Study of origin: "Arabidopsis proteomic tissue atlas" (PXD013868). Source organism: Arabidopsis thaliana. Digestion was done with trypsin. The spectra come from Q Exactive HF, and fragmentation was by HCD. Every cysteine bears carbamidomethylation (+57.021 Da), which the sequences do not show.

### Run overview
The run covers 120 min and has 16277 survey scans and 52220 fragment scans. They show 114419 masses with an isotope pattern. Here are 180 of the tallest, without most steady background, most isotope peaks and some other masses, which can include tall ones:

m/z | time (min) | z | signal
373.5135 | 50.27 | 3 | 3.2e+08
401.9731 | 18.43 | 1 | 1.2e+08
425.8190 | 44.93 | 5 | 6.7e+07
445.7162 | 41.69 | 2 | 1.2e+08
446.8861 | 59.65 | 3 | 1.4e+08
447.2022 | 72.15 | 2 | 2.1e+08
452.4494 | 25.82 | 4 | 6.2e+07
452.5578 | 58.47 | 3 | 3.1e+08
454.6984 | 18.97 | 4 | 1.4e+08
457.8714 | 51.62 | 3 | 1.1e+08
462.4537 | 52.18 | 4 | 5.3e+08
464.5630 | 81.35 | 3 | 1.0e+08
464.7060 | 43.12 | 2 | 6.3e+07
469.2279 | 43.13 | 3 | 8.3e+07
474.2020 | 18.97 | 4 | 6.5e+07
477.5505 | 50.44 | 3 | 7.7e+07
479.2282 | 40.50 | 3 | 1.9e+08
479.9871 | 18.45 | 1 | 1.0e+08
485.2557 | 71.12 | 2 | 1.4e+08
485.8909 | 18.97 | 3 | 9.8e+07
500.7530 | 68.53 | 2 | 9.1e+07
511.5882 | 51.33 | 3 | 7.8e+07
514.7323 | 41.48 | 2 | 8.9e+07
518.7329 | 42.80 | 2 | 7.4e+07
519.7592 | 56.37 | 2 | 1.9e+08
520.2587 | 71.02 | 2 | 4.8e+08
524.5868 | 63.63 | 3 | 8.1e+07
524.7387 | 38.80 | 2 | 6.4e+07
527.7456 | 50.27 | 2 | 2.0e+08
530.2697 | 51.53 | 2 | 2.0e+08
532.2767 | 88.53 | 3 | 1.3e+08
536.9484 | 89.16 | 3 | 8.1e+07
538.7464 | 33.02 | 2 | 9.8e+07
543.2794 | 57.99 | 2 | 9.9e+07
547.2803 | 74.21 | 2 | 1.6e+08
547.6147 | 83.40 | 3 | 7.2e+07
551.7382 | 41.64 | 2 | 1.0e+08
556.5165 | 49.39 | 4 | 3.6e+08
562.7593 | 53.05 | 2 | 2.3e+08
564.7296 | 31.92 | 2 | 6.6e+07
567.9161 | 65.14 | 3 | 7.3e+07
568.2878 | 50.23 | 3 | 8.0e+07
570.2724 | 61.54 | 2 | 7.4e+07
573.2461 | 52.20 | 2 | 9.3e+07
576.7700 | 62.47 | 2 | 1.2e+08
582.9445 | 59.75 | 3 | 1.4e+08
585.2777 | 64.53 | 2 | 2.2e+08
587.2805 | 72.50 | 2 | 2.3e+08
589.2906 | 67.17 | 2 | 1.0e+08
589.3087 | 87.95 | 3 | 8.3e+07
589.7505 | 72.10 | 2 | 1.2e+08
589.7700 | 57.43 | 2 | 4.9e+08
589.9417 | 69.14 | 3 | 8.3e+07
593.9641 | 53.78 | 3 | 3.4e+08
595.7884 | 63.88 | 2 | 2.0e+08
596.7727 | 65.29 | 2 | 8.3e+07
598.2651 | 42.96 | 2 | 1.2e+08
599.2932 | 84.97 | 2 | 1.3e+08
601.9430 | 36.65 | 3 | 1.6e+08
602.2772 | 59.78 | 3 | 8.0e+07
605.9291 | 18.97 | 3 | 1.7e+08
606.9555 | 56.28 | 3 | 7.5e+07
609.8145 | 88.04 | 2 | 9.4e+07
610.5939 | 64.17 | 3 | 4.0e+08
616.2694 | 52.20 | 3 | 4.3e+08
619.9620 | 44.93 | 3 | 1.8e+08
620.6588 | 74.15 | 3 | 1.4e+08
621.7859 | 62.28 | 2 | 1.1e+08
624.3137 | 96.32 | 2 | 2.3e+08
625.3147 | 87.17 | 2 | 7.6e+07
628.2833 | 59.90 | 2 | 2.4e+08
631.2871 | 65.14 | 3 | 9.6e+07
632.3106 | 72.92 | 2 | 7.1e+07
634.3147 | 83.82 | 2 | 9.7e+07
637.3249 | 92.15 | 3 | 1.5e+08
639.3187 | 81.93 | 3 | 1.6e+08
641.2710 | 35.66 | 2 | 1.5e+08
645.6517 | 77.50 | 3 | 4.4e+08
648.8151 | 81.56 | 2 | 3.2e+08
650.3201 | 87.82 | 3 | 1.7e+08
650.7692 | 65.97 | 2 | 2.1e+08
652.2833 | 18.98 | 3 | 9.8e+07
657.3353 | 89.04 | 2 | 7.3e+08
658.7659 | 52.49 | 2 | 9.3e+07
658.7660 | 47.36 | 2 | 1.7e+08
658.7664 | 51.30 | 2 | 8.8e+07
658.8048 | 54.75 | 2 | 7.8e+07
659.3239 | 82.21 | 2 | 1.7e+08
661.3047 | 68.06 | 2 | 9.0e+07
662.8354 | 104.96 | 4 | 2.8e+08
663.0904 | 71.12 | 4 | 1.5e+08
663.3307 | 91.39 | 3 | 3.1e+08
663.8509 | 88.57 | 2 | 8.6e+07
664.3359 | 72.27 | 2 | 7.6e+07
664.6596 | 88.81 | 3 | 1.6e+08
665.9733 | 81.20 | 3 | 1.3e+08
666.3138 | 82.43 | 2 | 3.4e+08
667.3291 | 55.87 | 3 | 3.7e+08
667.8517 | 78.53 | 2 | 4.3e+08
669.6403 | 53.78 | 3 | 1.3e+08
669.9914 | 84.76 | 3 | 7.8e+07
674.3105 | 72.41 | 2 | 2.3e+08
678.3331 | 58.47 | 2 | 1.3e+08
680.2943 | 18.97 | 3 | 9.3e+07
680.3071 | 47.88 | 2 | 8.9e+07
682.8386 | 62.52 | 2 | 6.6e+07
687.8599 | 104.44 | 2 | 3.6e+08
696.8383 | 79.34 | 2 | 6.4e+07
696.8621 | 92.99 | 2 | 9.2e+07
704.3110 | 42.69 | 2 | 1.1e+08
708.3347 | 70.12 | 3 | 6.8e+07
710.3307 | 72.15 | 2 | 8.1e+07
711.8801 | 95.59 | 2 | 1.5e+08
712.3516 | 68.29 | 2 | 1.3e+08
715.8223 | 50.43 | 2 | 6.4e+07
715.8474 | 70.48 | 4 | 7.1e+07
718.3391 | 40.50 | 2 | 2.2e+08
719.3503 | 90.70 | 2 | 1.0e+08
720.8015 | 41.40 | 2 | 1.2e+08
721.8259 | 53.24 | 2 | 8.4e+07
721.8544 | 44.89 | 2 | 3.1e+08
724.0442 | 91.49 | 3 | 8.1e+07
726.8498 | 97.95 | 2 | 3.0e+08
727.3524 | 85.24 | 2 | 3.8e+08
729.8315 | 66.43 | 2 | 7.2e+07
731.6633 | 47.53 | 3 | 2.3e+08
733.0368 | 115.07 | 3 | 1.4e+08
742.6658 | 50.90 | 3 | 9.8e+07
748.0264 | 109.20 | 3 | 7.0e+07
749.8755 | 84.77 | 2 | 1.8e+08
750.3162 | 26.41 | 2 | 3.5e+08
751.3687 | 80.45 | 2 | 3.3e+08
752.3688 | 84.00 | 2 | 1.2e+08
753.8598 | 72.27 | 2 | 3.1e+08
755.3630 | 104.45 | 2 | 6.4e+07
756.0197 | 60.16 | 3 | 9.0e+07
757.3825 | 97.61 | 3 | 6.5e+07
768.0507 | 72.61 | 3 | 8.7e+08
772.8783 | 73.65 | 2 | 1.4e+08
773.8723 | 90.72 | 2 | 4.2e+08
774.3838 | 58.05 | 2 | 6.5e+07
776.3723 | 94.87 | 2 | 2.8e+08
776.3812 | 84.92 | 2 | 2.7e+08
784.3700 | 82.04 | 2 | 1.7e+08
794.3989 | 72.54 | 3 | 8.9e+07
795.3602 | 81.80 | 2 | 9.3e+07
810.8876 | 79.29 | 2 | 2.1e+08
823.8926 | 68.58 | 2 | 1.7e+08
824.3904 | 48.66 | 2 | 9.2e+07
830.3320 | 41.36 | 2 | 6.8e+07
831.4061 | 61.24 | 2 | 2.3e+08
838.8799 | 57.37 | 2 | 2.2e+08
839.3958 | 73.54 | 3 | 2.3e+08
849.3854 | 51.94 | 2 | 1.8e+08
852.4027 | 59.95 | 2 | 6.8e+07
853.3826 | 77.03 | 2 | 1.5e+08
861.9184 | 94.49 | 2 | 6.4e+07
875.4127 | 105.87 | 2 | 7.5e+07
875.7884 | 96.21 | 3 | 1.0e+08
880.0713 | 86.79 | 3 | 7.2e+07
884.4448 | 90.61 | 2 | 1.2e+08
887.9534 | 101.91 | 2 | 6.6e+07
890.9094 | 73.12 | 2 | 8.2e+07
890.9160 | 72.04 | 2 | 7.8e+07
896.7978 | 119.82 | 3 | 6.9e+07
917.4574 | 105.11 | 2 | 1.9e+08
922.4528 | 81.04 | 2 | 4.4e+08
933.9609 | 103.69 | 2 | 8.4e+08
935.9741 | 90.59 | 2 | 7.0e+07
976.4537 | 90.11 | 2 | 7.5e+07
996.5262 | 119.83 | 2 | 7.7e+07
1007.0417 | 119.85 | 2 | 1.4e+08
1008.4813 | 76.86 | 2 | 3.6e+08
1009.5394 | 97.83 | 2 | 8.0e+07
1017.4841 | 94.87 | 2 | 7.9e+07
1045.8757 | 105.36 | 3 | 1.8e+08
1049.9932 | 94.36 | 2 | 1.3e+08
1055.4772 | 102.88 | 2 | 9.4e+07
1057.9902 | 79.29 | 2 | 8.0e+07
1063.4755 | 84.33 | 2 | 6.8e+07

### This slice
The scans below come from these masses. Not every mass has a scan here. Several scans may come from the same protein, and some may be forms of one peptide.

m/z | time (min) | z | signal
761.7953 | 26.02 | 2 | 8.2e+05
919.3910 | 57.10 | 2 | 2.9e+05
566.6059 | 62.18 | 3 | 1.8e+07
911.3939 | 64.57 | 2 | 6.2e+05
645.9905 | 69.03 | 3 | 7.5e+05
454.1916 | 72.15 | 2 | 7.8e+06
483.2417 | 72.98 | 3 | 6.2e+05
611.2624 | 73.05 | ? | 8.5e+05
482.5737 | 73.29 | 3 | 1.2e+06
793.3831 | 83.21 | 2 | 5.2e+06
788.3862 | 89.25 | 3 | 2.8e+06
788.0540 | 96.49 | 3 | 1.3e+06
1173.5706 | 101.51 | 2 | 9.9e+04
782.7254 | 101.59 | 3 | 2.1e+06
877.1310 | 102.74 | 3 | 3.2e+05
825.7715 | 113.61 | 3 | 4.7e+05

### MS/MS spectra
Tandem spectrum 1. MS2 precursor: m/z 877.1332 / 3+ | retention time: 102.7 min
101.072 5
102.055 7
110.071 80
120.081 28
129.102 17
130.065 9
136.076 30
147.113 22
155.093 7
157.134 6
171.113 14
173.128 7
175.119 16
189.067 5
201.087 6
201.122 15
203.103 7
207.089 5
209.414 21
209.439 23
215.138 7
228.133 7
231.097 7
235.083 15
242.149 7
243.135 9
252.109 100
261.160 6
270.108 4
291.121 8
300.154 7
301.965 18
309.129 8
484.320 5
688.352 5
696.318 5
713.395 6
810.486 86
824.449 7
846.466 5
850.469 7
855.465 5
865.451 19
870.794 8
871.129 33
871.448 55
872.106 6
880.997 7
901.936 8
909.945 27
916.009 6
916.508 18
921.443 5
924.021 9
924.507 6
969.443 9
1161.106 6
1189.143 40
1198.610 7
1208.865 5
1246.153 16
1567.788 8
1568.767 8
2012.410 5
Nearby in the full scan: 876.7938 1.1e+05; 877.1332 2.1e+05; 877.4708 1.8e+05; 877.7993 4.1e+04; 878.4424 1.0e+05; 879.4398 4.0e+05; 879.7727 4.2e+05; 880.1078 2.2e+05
Ions assigned:
110.071 → immonium H
120.081 → immonium F
136.076 → immonium Y
171.113 → internal GI
173.128 → internal IS-CO
175.119 → y1
201.122 → internal IS
215.138 → internal LT
235.083 → b2-NH3
242.149 → internal AGI
252.109 → b2
291.121 → b3-H2O
309.129 → b3
810.486 → y8
850.469 → y16++
870.794 → prec-H2O+++
871.129 → prec-NH3+++
909.945 → b16++
924.021 → y17++
1189.143 → y22++
1246.153 → y23++
Candidate: HNGPNYVFALLTGYRDPPAGISIR with an M+1 precursor (fairly high)
Protein: Cytochrome c1 1, heme protein, mitochondrial (CYC1-1, Q9LK29)

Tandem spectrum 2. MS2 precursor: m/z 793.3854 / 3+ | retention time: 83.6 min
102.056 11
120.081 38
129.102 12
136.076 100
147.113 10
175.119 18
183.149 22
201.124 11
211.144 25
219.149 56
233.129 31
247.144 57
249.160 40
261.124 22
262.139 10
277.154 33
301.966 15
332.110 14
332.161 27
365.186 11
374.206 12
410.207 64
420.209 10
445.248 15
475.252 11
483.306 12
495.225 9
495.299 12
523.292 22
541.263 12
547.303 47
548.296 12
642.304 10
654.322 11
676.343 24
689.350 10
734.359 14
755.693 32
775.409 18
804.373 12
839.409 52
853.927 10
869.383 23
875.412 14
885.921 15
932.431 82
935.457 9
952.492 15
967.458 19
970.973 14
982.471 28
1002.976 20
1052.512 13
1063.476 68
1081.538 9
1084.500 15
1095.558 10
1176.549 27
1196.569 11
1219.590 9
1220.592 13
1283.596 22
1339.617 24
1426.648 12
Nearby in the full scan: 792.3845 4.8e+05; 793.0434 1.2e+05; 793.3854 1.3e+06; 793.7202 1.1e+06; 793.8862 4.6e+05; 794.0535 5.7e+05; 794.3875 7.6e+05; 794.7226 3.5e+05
Ions assigned:
102.056 → immonium E
136.076 → immonium Y
175.119 → y1
183.149 → a2
211.144 → b2
332.110 → internal SDE
332.161 → internal PYA
374.206 → b3
420.209 → y6++
445.248 → b4
483.306 → y4-CH4SO
495.225 → internal PYAY
541.263 → y8++
547.303 → y4
642.304 → y10++
676.343 → y5
755.693 → y19+++
775.409 → y6-CH4SO
839.409 → y6
853.927 → y15-CH4SO++
869.383 → b8
885.921 → y15++
935.457 → y7-NH3
952.492 → y7
967.458 → y16++
970.973 → y17-CH4SO++
982.471 → b9
1002.976 → y17++
1052.512 → y18-CH4SO++
1081.538 → y8
1084.500 → y18++
1095.558 → b10
1196.569 → y9
1219.590 → y10-CH4SO
1220.592 → y10-CH4SO isotope
1283.596 → y10
1426.648 → b13
Candidate: IPYAYGM[Oxidation]GLISDEIYEPM[Oxidation]KR (high)
Protein: Serine carboxypeptidase-like 8 (SCPL8, Q8RUW5)
Probable co-eluting peptide: FVYLMGADDVNVDK, charge 2, m/z 793.38; its peaks: y1 147.113, b2 247.144, y2 262.139, b3 410.207, y4 475.252, b4 523.292, y6 689.350, y7 804.373, y8 875.412, y9 932.431, y10 1063.476, y12 1339.617

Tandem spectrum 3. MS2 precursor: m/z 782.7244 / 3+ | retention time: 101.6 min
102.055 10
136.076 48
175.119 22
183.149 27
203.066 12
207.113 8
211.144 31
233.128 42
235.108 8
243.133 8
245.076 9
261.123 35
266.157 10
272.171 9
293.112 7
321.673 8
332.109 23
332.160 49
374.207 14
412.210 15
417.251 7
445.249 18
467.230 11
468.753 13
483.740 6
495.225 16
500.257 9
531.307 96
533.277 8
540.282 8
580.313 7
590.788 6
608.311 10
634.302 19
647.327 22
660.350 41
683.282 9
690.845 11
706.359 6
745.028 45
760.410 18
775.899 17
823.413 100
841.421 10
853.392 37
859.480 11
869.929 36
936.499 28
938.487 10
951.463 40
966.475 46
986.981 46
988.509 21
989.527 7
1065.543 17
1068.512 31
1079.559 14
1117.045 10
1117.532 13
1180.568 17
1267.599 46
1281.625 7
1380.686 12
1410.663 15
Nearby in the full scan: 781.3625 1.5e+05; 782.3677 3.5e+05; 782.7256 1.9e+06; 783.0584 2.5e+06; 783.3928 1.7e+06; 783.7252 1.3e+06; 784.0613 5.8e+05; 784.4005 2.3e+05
Against scan 2, the neutral mass is about 31.98 Da lighter. Recurring here: that scan's b2, b3, b4 and y1. Shifted by that mass, divided by the ion's charge: that scan's y15++ to 869.929, y16++ to 951.463, y17++ to 986.981, y18++ to 1068.512, y19+++ to 745.028.
Ions assigned:
102.055 → immonium E
136.076 → immonium Y
175.119 → y1
183.149 → a2
203.066 → internal SD
207.113 → internal YA-CO
211.144 → b2
233.128 → internal PY-CO
235.108 → internal YA
243.133 → internal EI
245.076 → internal DE
261.123 → internal PY
266.157 → y4++
293.112 → internal YE
321.673 → y5-H2O++
332.109 → internal SDE
332.160 → internal PYA
374.207 → b3
412.210 → y6++
417.251 → a4
445.249 → b4
468.753 → y7++
495.225 → internal PYAY
531.307 → y4
533.277 → y8++
580.313 → a5
590.788 → y9++
608.311 → b5
634.302 → y10++
660.350 → y5
683.282 → internal PYAYGM
690.845 → y11++
745.028 → y19+++
775.899 → y13++
823.413 → y6
841.421 → y14++
853.392 → b8
869.929 → y15++
936.499 → y7
938.487 → a9
951.463 → y16++
966.475 → b9
986.981 → y17++
1065.543 → y8
1068.512 → y18++
1079.559 → b10
1117.045 → y19++
1180.568 → y9
1267.599 → y10
1281.625 → b12
1380.686 → y11
1410.663 → b13
Candidate: IPYAYGMGLISDEIYEPMKR (high)
Protein: Serine carboxypeptidase-like 8 (SCPL8, Q8RUW5)

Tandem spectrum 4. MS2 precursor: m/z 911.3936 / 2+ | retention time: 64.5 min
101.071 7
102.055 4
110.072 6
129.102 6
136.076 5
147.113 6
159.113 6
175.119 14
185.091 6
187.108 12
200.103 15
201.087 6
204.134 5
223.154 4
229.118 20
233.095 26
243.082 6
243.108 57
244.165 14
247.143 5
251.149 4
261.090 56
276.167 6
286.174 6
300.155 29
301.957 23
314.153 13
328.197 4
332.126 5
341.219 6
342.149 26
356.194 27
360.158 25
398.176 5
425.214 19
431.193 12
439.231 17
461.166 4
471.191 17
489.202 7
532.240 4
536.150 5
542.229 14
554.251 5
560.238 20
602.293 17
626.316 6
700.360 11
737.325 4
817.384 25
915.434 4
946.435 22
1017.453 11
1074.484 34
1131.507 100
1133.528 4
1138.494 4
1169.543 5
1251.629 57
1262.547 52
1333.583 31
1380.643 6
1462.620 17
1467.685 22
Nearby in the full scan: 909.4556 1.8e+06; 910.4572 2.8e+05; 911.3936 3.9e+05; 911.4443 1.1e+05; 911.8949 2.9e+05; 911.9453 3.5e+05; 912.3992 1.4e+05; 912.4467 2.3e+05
Ions assigned:
101.071 → immonium Q
102.055 → a1
136.076 → immonium Y
175.119 → y1
201.087 → internal EA
229.118 → internal VE
233.095 → a2
243.082 → b2-H2O
261.090 → b2
276.167 → y2
300.155 → internal VEA
332.126 → internal EAM
342.149 → b3-H2O
360.158 → b3
431.193 → internal MVEA
439.231 → y3
471.191 → b4-H2O
489.202 → b4
532.240 → a5
542.229 → b5-H2O
560.238 → b5
602.293 → y4
817.384 → y6
946.435 → y7
1074.484 → y9
1131.507 → y10
1262.547 → y11
1333.583 → y12
1462.620 → y13
Candidate: EMVEAMGGAESQYYTR (high)
Protein: phosphatidylinositol 3-kinase (AT9943_LOCUS4256, A0A7G2E222)

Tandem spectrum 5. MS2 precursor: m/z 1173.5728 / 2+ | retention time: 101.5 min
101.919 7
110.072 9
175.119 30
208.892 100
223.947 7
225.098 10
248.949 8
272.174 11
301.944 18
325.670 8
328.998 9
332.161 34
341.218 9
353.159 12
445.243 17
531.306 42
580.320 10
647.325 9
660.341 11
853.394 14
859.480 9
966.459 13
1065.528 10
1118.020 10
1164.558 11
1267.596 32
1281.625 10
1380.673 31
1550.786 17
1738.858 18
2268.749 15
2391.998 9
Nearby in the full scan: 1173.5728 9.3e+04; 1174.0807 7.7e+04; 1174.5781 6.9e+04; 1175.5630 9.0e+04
The same neutral mass as scan 3, at another charge and at about the same time. Recurring here: scan 3's b9, b12, y1, y4, y5, y8, y10 and y11.
Ions assigned:
175.119 → y1
332.161 → internal PYA
445.243 → b4
531.306 → y4
647.325 → b6-H2O
660.341 → y5
853.394 → b8
966.459 → b9
1065.528 → y8
1164.558 → prec-H2O++
1267.596 → y10
1281.625 → b12
1380.673 → y11
1550.786 → y13
1738.858 → y15
Candidate: IPYAYGMGLISDEIYEPMKR (fairly high)
Protein: Serine carboxypeptidase-like 8 (SCPL8, Q8RUW5)

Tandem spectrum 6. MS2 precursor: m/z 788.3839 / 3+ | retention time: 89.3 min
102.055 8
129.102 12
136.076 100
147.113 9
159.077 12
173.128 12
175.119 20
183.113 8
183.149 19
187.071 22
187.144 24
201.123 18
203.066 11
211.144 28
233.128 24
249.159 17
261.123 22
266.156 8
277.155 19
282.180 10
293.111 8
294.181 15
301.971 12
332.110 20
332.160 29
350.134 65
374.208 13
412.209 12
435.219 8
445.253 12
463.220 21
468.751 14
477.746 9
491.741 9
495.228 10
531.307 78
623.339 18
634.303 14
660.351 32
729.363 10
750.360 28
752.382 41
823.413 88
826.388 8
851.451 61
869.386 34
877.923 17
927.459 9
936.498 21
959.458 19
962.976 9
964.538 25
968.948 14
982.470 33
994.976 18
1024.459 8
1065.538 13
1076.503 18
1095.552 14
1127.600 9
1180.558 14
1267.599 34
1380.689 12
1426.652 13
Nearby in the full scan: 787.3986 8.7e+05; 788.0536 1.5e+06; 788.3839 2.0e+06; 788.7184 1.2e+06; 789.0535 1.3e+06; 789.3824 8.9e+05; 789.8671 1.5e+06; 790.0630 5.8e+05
Ions assigned:
102.055 → immonium E
136.076 → immonium Y
173.128 → internal IS-CO
175.119 → y1
183.113 → internal IS-H2O
183.149 → a2
201.123 → internal IS
203.066 → internal SD
211.144 → b2
233.128 → internal PY-CO
249.159 → internal IY-CO
261.123 → internal PY
266.156 → y4++
277.155 → internal IY
293.111 → internal YE
332.110 → internal SDE
332.160 → internal PYA
374.208 → b3
412.209 → y6++
468.751 → y7++
531.307 → y4
634.303 → y10++
660.351 → y5
750.360 → y19+++
823.413 → y6
869.386 → b8
877.923 → y15++
927.459 → y16-CH4SO++
936.498 → y7
959.458 → y16++
962.976 → y17-CH4SO++
982.470 → b9
994.976 → y17++
1065.538 → y8
1076.503 → y18++
1095.552 → b10
1180.558 → y9
1267.599 → y10
1380.689 → y11
1426.652 → b13
Candidate: IPYAYGM[Oxidation]GLISDEIYEPMKR with an M+1 precursor (high)
Protein: Serine carboxypeptidase-like 8 (SCPL8, Q8RUW5)

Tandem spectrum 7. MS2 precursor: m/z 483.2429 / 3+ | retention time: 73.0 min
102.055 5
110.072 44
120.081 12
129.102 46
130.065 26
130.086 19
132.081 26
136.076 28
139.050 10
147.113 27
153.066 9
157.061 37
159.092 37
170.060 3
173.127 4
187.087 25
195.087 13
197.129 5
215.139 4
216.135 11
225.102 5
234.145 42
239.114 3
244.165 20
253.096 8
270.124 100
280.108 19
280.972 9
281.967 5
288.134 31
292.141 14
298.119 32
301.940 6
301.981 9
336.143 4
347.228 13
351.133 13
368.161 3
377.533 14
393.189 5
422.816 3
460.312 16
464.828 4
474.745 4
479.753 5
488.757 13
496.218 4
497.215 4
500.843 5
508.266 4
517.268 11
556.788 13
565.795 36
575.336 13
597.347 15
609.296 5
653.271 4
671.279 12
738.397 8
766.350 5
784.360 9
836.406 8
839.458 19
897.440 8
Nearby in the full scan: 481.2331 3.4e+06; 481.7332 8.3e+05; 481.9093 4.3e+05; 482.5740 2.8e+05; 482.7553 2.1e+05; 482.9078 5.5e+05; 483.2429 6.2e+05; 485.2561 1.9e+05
Ions assigned:
102.055 → a1
110.072 → immonium H
129.102 → y1-H2O
130.086 → y1-NH3
136.076 → immonium Y
147.113 → y1
159.092 → immonium W
195.087 → internal GH
216.135 → y2-H2O
234.145 → y2
239.114 → internal HT
288.134 → a2
292.141 → internal PGH
298.119 → b2-H2O
347.228 → y3
377.533 → y10+++
393.189 → internal PGHT
460.312 → y4
479.753 → y8-H2O++
488.757 → y8++
508.266 → y9-H2O++
517.268 → y9++
556.788 → y10-H2O++
565.795 → y10++
575.336 → y5
671.279 → internal PGHTYD
738.397 → y6
Candidate: EWPGHTYDLLSK with an M+2 precursor (high)
Protein: PPPDE domain-containing protein (AXX17_At4g29600, A0A178V2G6)

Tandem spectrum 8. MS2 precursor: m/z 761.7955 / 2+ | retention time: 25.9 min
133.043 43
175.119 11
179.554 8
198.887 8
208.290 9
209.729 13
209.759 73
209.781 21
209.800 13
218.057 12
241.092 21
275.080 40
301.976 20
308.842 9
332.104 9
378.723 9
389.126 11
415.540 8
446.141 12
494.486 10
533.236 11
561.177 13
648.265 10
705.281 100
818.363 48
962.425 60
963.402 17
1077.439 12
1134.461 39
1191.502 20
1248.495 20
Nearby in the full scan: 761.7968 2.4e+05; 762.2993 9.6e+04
Ions assigned:
133.043 → immonium C(cam)
175.119 → y1
275.080 → b3
332.104 → b4
389.126 → b5
446.141 → b6
533.236 → y4
561.177 → b7
648.265 → y5
705.281 → y6
818.363 → y7
962.425 → y9
1077.439 → y10
1134.461 → y11
1191.502 → y12
1248.495 → y13
Candidate: GGCGGGDGSLGDDNER (high)
Protein: Protein RALF-like 17 (RALFL17, O48776)

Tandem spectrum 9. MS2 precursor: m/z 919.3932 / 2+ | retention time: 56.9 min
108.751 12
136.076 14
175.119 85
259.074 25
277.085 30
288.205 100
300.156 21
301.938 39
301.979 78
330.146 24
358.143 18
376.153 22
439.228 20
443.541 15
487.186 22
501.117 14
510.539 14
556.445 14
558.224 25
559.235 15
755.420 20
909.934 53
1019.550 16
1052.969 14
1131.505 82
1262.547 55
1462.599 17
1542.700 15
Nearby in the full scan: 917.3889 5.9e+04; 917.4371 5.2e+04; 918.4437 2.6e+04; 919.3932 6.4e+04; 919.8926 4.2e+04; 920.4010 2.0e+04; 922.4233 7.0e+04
Against scan 4, this peptide measures about 16.00 Da heavier. Recurring here: scan 4's y1, y3, y10 and y11. Moved by the same mass: that scan's b2 to 277.085, b3 to 376.153.
Ions assigned:
136.076 → immonium Y
175.119 → y1
259.074 → b2-H2O
277.085 → b2
300.156 → internal VEA
358.143 → b3-H2O
376.153 → b3
439.228 → y3
487.186 → b4-H2O
558.224 → b5-H2O
1131.505 → y10
1262.547 → y11
Candidate: EM[Oxidation]VEAMGGAESQYYTR (fairly high)
Protein: phosphatidylinositol 3-kinase (AT9943_LOCUS4256, A0A7G2E222)

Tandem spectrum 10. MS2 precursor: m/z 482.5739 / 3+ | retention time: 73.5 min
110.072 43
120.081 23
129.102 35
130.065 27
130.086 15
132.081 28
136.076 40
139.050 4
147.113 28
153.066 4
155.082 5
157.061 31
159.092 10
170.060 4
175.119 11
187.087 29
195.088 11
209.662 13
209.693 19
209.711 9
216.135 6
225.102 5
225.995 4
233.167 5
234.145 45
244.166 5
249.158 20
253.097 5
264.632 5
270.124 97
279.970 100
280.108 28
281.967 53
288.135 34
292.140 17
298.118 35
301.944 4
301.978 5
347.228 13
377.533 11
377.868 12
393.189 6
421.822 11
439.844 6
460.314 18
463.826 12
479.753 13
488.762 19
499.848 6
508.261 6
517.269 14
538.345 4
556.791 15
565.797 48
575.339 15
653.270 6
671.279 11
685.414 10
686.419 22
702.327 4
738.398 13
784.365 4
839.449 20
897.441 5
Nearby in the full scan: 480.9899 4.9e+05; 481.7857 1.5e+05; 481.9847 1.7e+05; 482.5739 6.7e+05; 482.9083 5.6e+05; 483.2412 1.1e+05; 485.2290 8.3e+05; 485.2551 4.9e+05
Ions assigned:
110.072 → immonium H
129.102 → y1-H2O
130.086 → y1-NH3
136.076 → immonium Y
147.113 → y1
159.092 → immonium W
216.135 → y2-H2O
234.145 → y2
288.135 → a2
292.140 → internal PGH
298.118 → b2-H2O
347.228 → y3
377.533 → y10+++
377.868 → y10+++ isotope
393.189 → internal PGHT
460.314 → y4
479.753 → y8-H2O++
488.762 → y8++
508.261 → y9-H2O++
517.269 → y9++
556.791 → y10-H2O++
565.797 → y10++
575.339 → y5
671.279 → internal PGHTYD
738.398 → y6
839.449 → y7
Candidate: EWPGHTYDLLSK (high)
Protein: PPPDE domain-containing protein (AXX17_At4g29600, A0A178V2G6)

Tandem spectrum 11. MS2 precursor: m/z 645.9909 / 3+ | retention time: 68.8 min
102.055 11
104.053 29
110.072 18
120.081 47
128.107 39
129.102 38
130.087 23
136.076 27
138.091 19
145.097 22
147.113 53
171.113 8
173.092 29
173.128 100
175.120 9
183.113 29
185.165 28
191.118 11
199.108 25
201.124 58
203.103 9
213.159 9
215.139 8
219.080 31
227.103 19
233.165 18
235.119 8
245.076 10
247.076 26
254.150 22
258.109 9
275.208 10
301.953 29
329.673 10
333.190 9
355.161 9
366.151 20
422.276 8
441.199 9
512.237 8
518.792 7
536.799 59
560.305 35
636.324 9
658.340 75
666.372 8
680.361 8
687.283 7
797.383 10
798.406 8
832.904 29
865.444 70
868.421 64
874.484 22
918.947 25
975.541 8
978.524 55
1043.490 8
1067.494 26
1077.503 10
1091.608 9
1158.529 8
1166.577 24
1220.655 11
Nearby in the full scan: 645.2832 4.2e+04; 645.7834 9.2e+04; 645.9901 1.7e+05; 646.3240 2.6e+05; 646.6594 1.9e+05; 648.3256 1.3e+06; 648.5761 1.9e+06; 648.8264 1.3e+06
Ions assigned:
102.055 → immonium E
120.081 → immonium F
129.102 → y1-H2O
130.087 → y1-NH3
145.097 → internal TA-CO
147.113 → y1
171.113 → internal LG
173.092 → internal TA
173.128 → a2
183.113 → b2-H2O
201.124 → b2
245.076 → internal DE
254.150 → b3-H2O
258.109 → internal QE
275.208 → y2
422.276 → y3
680.361 → y5
797.383 → y13++
832.904 → y14++
865.444 → y7
868.421 → y15++
918.947 → y16++
978.524 → y8
1091.608 → y9
1220.655 → y10
Candidate: VTAADEEEILGQEEFKK (high)
Protein: hypothetical protein (At2g43540, A0A178W2N0)

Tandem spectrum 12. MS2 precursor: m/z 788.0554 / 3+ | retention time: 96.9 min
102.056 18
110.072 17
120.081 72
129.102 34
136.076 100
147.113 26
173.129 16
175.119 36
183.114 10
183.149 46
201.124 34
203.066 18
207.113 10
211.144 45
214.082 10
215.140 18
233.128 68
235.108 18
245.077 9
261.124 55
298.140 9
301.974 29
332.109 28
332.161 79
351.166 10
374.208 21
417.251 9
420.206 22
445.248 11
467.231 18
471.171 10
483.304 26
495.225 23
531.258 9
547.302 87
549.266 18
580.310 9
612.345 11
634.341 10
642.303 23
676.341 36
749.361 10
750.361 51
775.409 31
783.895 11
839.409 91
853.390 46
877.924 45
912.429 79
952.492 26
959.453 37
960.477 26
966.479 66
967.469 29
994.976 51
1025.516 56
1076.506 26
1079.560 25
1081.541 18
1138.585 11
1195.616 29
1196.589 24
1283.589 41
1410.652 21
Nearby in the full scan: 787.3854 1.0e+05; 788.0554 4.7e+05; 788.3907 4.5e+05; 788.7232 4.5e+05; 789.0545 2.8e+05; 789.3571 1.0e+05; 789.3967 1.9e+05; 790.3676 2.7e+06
Relative to scan 2, the neutral mass is about 15.99 Da lighter. Shared peaks include that scan's y4, y5, y6, y6++, y7, y8, y10 and y10++. Moved by the same mass, divided by the ion's charge: that scan's b8 to 853.390, b9 to 966.479, b10 to 1079.560, b13 to 1410.652, y15++ to 877.924.
Ions assigned:
102.056 → immonium E
136.076 → immonium Y
173.129 → internal IS-CO
175.119 → y1
183.114 → internal IS-H2O
183.149 → a2
201.124 → internal IS
203.066 → internal SD
207.113 → internal YA-CO
211.144 → b2
233.128 → internal PY-CO
235.108 → internal YA
245.077 → internal DE
261.124 → internal PY
332.109 → internal SDE
332.161 → internal PYA
374.208 → b3
417.251 → a4
420.206 → y6++
445.248 → b4
483.304 → y4-CH4SO
495.225 → internal PYAY
547.302 → y4
612.345 → y5-CH4SO
642.303 → y10++
676.341 → y5
750.361 → y19+++
775.409 → y6-CH4SO
783.895 → y13++
839.409 → y6
853.390 → b8
877.924 → y15++
952.492 → y7
959.453 → y16++
966.479 → b9
994.976 → y17++
1076.506 → y18++
1079.560 → b10
1081.541 → y8
1283.589 → y10
1410.652 → b13
Candidate: IPYAYGMGLISDEIYEPM[Oxidation]KR (high)
Protein: Serine carboxypeptidase-like 8 (SCPL8, Q8RUW5)

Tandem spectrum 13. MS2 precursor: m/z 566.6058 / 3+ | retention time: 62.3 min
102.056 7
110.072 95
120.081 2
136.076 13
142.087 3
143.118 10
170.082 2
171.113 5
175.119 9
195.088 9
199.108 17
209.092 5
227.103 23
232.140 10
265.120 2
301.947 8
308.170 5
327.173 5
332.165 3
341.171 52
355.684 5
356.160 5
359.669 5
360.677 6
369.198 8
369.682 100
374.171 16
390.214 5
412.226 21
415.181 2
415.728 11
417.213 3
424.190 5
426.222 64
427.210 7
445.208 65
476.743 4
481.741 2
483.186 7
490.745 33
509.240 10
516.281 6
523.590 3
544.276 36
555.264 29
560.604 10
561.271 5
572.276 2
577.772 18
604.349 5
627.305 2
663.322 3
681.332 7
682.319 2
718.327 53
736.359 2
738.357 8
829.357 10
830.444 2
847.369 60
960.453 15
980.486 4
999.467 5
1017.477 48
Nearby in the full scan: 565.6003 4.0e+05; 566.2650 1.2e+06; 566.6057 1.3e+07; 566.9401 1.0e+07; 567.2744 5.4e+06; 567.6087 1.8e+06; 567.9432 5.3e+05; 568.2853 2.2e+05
Ions assigned:
102.056 → immonium E
110.072 → immonium H
120.081 → immonium F
143.118 → a2
171.113 → b2
332.165 → y6-H2O++
341.171 → y6++
490.745 → y9-H2O++
544.276 → y5
560.604 → prec-H2O+++
577.772 → b10++
663.322 → y6-H2O
681.332 → y6
980.486 → y9-H2O
999.467 → b9-H2O
1017.477 → b9
Candidate: GLNNWDVFAHENPGK (low)
Protein: Beta-glucosidase 46 (BGLU46, O80690), if the peptide is right
Probable co-eluting peptide: DTHEPTGEPETLWGK, charge 3, m/z 566.27; its peaks: y3 390.214, b4 483.186, y5 604.349, y7 830.444

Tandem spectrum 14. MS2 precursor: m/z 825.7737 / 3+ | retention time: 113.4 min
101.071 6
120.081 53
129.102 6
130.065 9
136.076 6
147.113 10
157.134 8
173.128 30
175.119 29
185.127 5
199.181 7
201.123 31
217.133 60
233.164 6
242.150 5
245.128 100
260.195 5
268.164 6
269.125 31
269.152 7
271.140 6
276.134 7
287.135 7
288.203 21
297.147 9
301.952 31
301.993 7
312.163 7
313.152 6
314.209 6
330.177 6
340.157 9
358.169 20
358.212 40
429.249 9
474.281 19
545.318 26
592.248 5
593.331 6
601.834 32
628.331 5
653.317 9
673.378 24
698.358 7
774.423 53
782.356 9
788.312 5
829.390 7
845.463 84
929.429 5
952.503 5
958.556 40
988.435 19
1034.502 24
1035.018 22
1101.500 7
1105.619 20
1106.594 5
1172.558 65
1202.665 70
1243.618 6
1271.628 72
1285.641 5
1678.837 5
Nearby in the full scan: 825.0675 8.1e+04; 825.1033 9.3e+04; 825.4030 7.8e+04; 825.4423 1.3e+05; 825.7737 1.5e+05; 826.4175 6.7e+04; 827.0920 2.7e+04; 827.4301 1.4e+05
Ions assigned:
101.071 → immonium Q
120.081 → immonium F
136.076 → immonium Y
157.134 → internal IA-CO
173.128 → a2
175.119 → y1
185.127 → internal IA
201.123 → b2
217.133 → internal PF-CO
245.128 → internal PF
268.164 → internal AVP
288.203 → y2
314.209 → b3
358.212 → internal PFL
429.249 → internal PFLA
474.281 → y3
545.318 → y4
593.331 → y10-NH3++
601.834 → y10++
673.378 → y5
774.423 → y6
845.463 → y7
958.556 → y8
988.435 → b9
1105.619 → y9
1172.558 → b11
1202.665 → y10
1271.628 → b12
Candidate: SLIYSGDHDIAVPFLATQAWIR with an M+2 precursor (high)
Protein: Serine carboxypeptidase-like 8 (SCPL8, Q8RUW5)

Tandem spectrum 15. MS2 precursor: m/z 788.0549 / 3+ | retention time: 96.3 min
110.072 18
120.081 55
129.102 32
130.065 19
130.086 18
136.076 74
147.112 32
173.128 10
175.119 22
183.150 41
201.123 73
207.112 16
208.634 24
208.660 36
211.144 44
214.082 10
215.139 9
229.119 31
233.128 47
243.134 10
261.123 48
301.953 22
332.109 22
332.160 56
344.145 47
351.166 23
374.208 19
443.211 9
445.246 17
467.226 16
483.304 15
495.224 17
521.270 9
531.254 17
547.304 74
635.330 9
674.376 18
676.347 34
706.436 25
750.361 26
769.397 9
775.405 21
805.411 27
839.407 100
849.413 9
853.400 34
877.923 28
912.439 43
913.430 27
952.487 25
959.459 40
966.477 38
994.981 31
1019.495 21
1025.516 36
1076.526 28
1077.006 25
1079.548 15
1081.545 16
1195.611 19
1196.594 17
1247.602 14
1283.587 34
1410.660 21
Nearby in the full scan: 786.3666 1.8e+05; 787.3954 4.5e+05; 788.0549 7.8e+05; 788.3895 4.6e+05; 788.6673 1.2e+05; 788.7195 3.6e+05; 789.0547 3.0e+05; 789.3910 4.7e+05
Same precursor as scan 12. The peaks in common include scan 12's y7, y8, y10, y15++, y16++, y17++, y18++ and y19+++.
Ions assigned:
136.076 → immonium Y
173.128 → internal IS-CO
175.119 → y1
183.150 → a2
201.123 → internal IS
211.144 → b2
215.139 → internal EI-CO
233.128 → internal PY-CO
243.134 → internal EI
261.123 → internal PY
332.109 → internal SDE
332.160 → internal PYA
374.208 → b3
445.246 → b4
483.304 → y4-CH4SO
495.224 → internal PYAY
547.304 → y4
676.347 → y5
750.361 → y19+++
775.405 → y6-CH4SO
839.407 → y6
849.413 → y14++
853.400 → b8
877.923 → y15++
952.487 → y7
959.459 → y16++
966.477 → b9
994.981 → y17++
1076.526 → y18++
1079.548 → b10
1081.545 → y8
1283.587 → y10
1410.660 → b13
Candidate: IPYAYGMGLISDEIYEPM[Oxidation]KR (high)
Protein: Serine carboxypeptidase-like 8 (SCPL8, Q8RUW5)

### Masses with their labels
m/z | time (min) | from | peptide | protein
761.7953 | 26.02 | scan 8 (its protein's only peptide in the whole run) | GGCGGGDGSLGDDNER | RALFL17 (rests on one peptide)
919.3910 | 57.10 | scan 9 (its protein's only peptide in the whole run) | EM[Oxidation]VEAMGGAESQYYTR | phosphatidylinositol 3-kinase (A0A7G2E222) (rests on one peptide)
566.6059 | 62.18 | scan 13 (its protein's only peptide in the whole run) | GLNNWDVFAHENPGK (uncertain) | BGLU46, if the peptide is right (rests on one peptide)
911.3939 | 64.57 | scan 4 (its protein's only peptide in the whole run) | EMVEAMGGAESQYYTR | phosphatidylinositol 3-kinase (A0A7G2E222) (rests on one peptide)
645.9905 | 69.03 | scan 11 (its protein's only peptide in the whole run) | VTAADEEEILGQEEFKK | hypothetical protein (A0A178W2N0) (rests on one peptide)
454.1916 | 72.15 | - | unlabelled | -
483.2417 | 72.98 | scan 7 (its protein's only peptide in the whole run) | EWPGHTYDLLSK with an M+2 precursor | PPPDE domain-containing protein (A0A178V2G6) (rests on one peptide)
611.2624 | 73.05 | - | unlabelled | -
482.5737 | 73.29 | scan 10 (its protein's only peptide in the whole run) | EWPGHTYDLLSK | PPPDE domain-containing protein (A0A178V2G6) (rests on one peptide)
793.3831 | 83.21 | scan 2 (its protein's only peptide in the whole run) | IPYAYGM[Oxidation]GLISDEIYEPM[Oxidation]KR | SCPL8 (rests on one peptide)
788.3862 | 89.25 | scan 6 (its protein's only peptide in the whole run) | IPYAYGM[Oxidation]GLISDEIYEPMKR with an M+1 precursor | SCPL8 (rests on one peptide)
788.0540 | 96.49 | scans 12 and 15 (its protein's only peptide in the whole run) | IPYAYGMGLISDEIYEPM[Oxidation]KR | SCPL8 (rests on one peptide)
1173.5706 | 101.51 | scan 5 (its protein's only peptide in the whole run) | IPYAYGMGLISDEIYEPMKR | SCPL8 (rests on one peptide)
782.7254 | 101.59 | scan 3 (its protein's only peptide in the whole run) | IPYAYGMGLISDEIYEPMKR | SCPL8 (rests on one peptide)
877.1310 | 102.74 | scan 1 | HNGPNYVFALLTGYRDPPAGISIR with an M+1 precursor | CYC1-1
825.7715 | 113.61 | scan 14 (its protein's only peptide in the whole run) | SLIYSGDHDIAVPFLATQAWIR with an M+2 precursor | SCPL8 (rests on one peptide)

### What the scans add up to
- Scans 2, 3, 5, 6, 12, 14 and 15: 2 peptides of Serine carboxypeptidase-like 8 (SCPL8, Q8RUW5). These scans cover residues 220-239 and 350-371 of its 433 residues.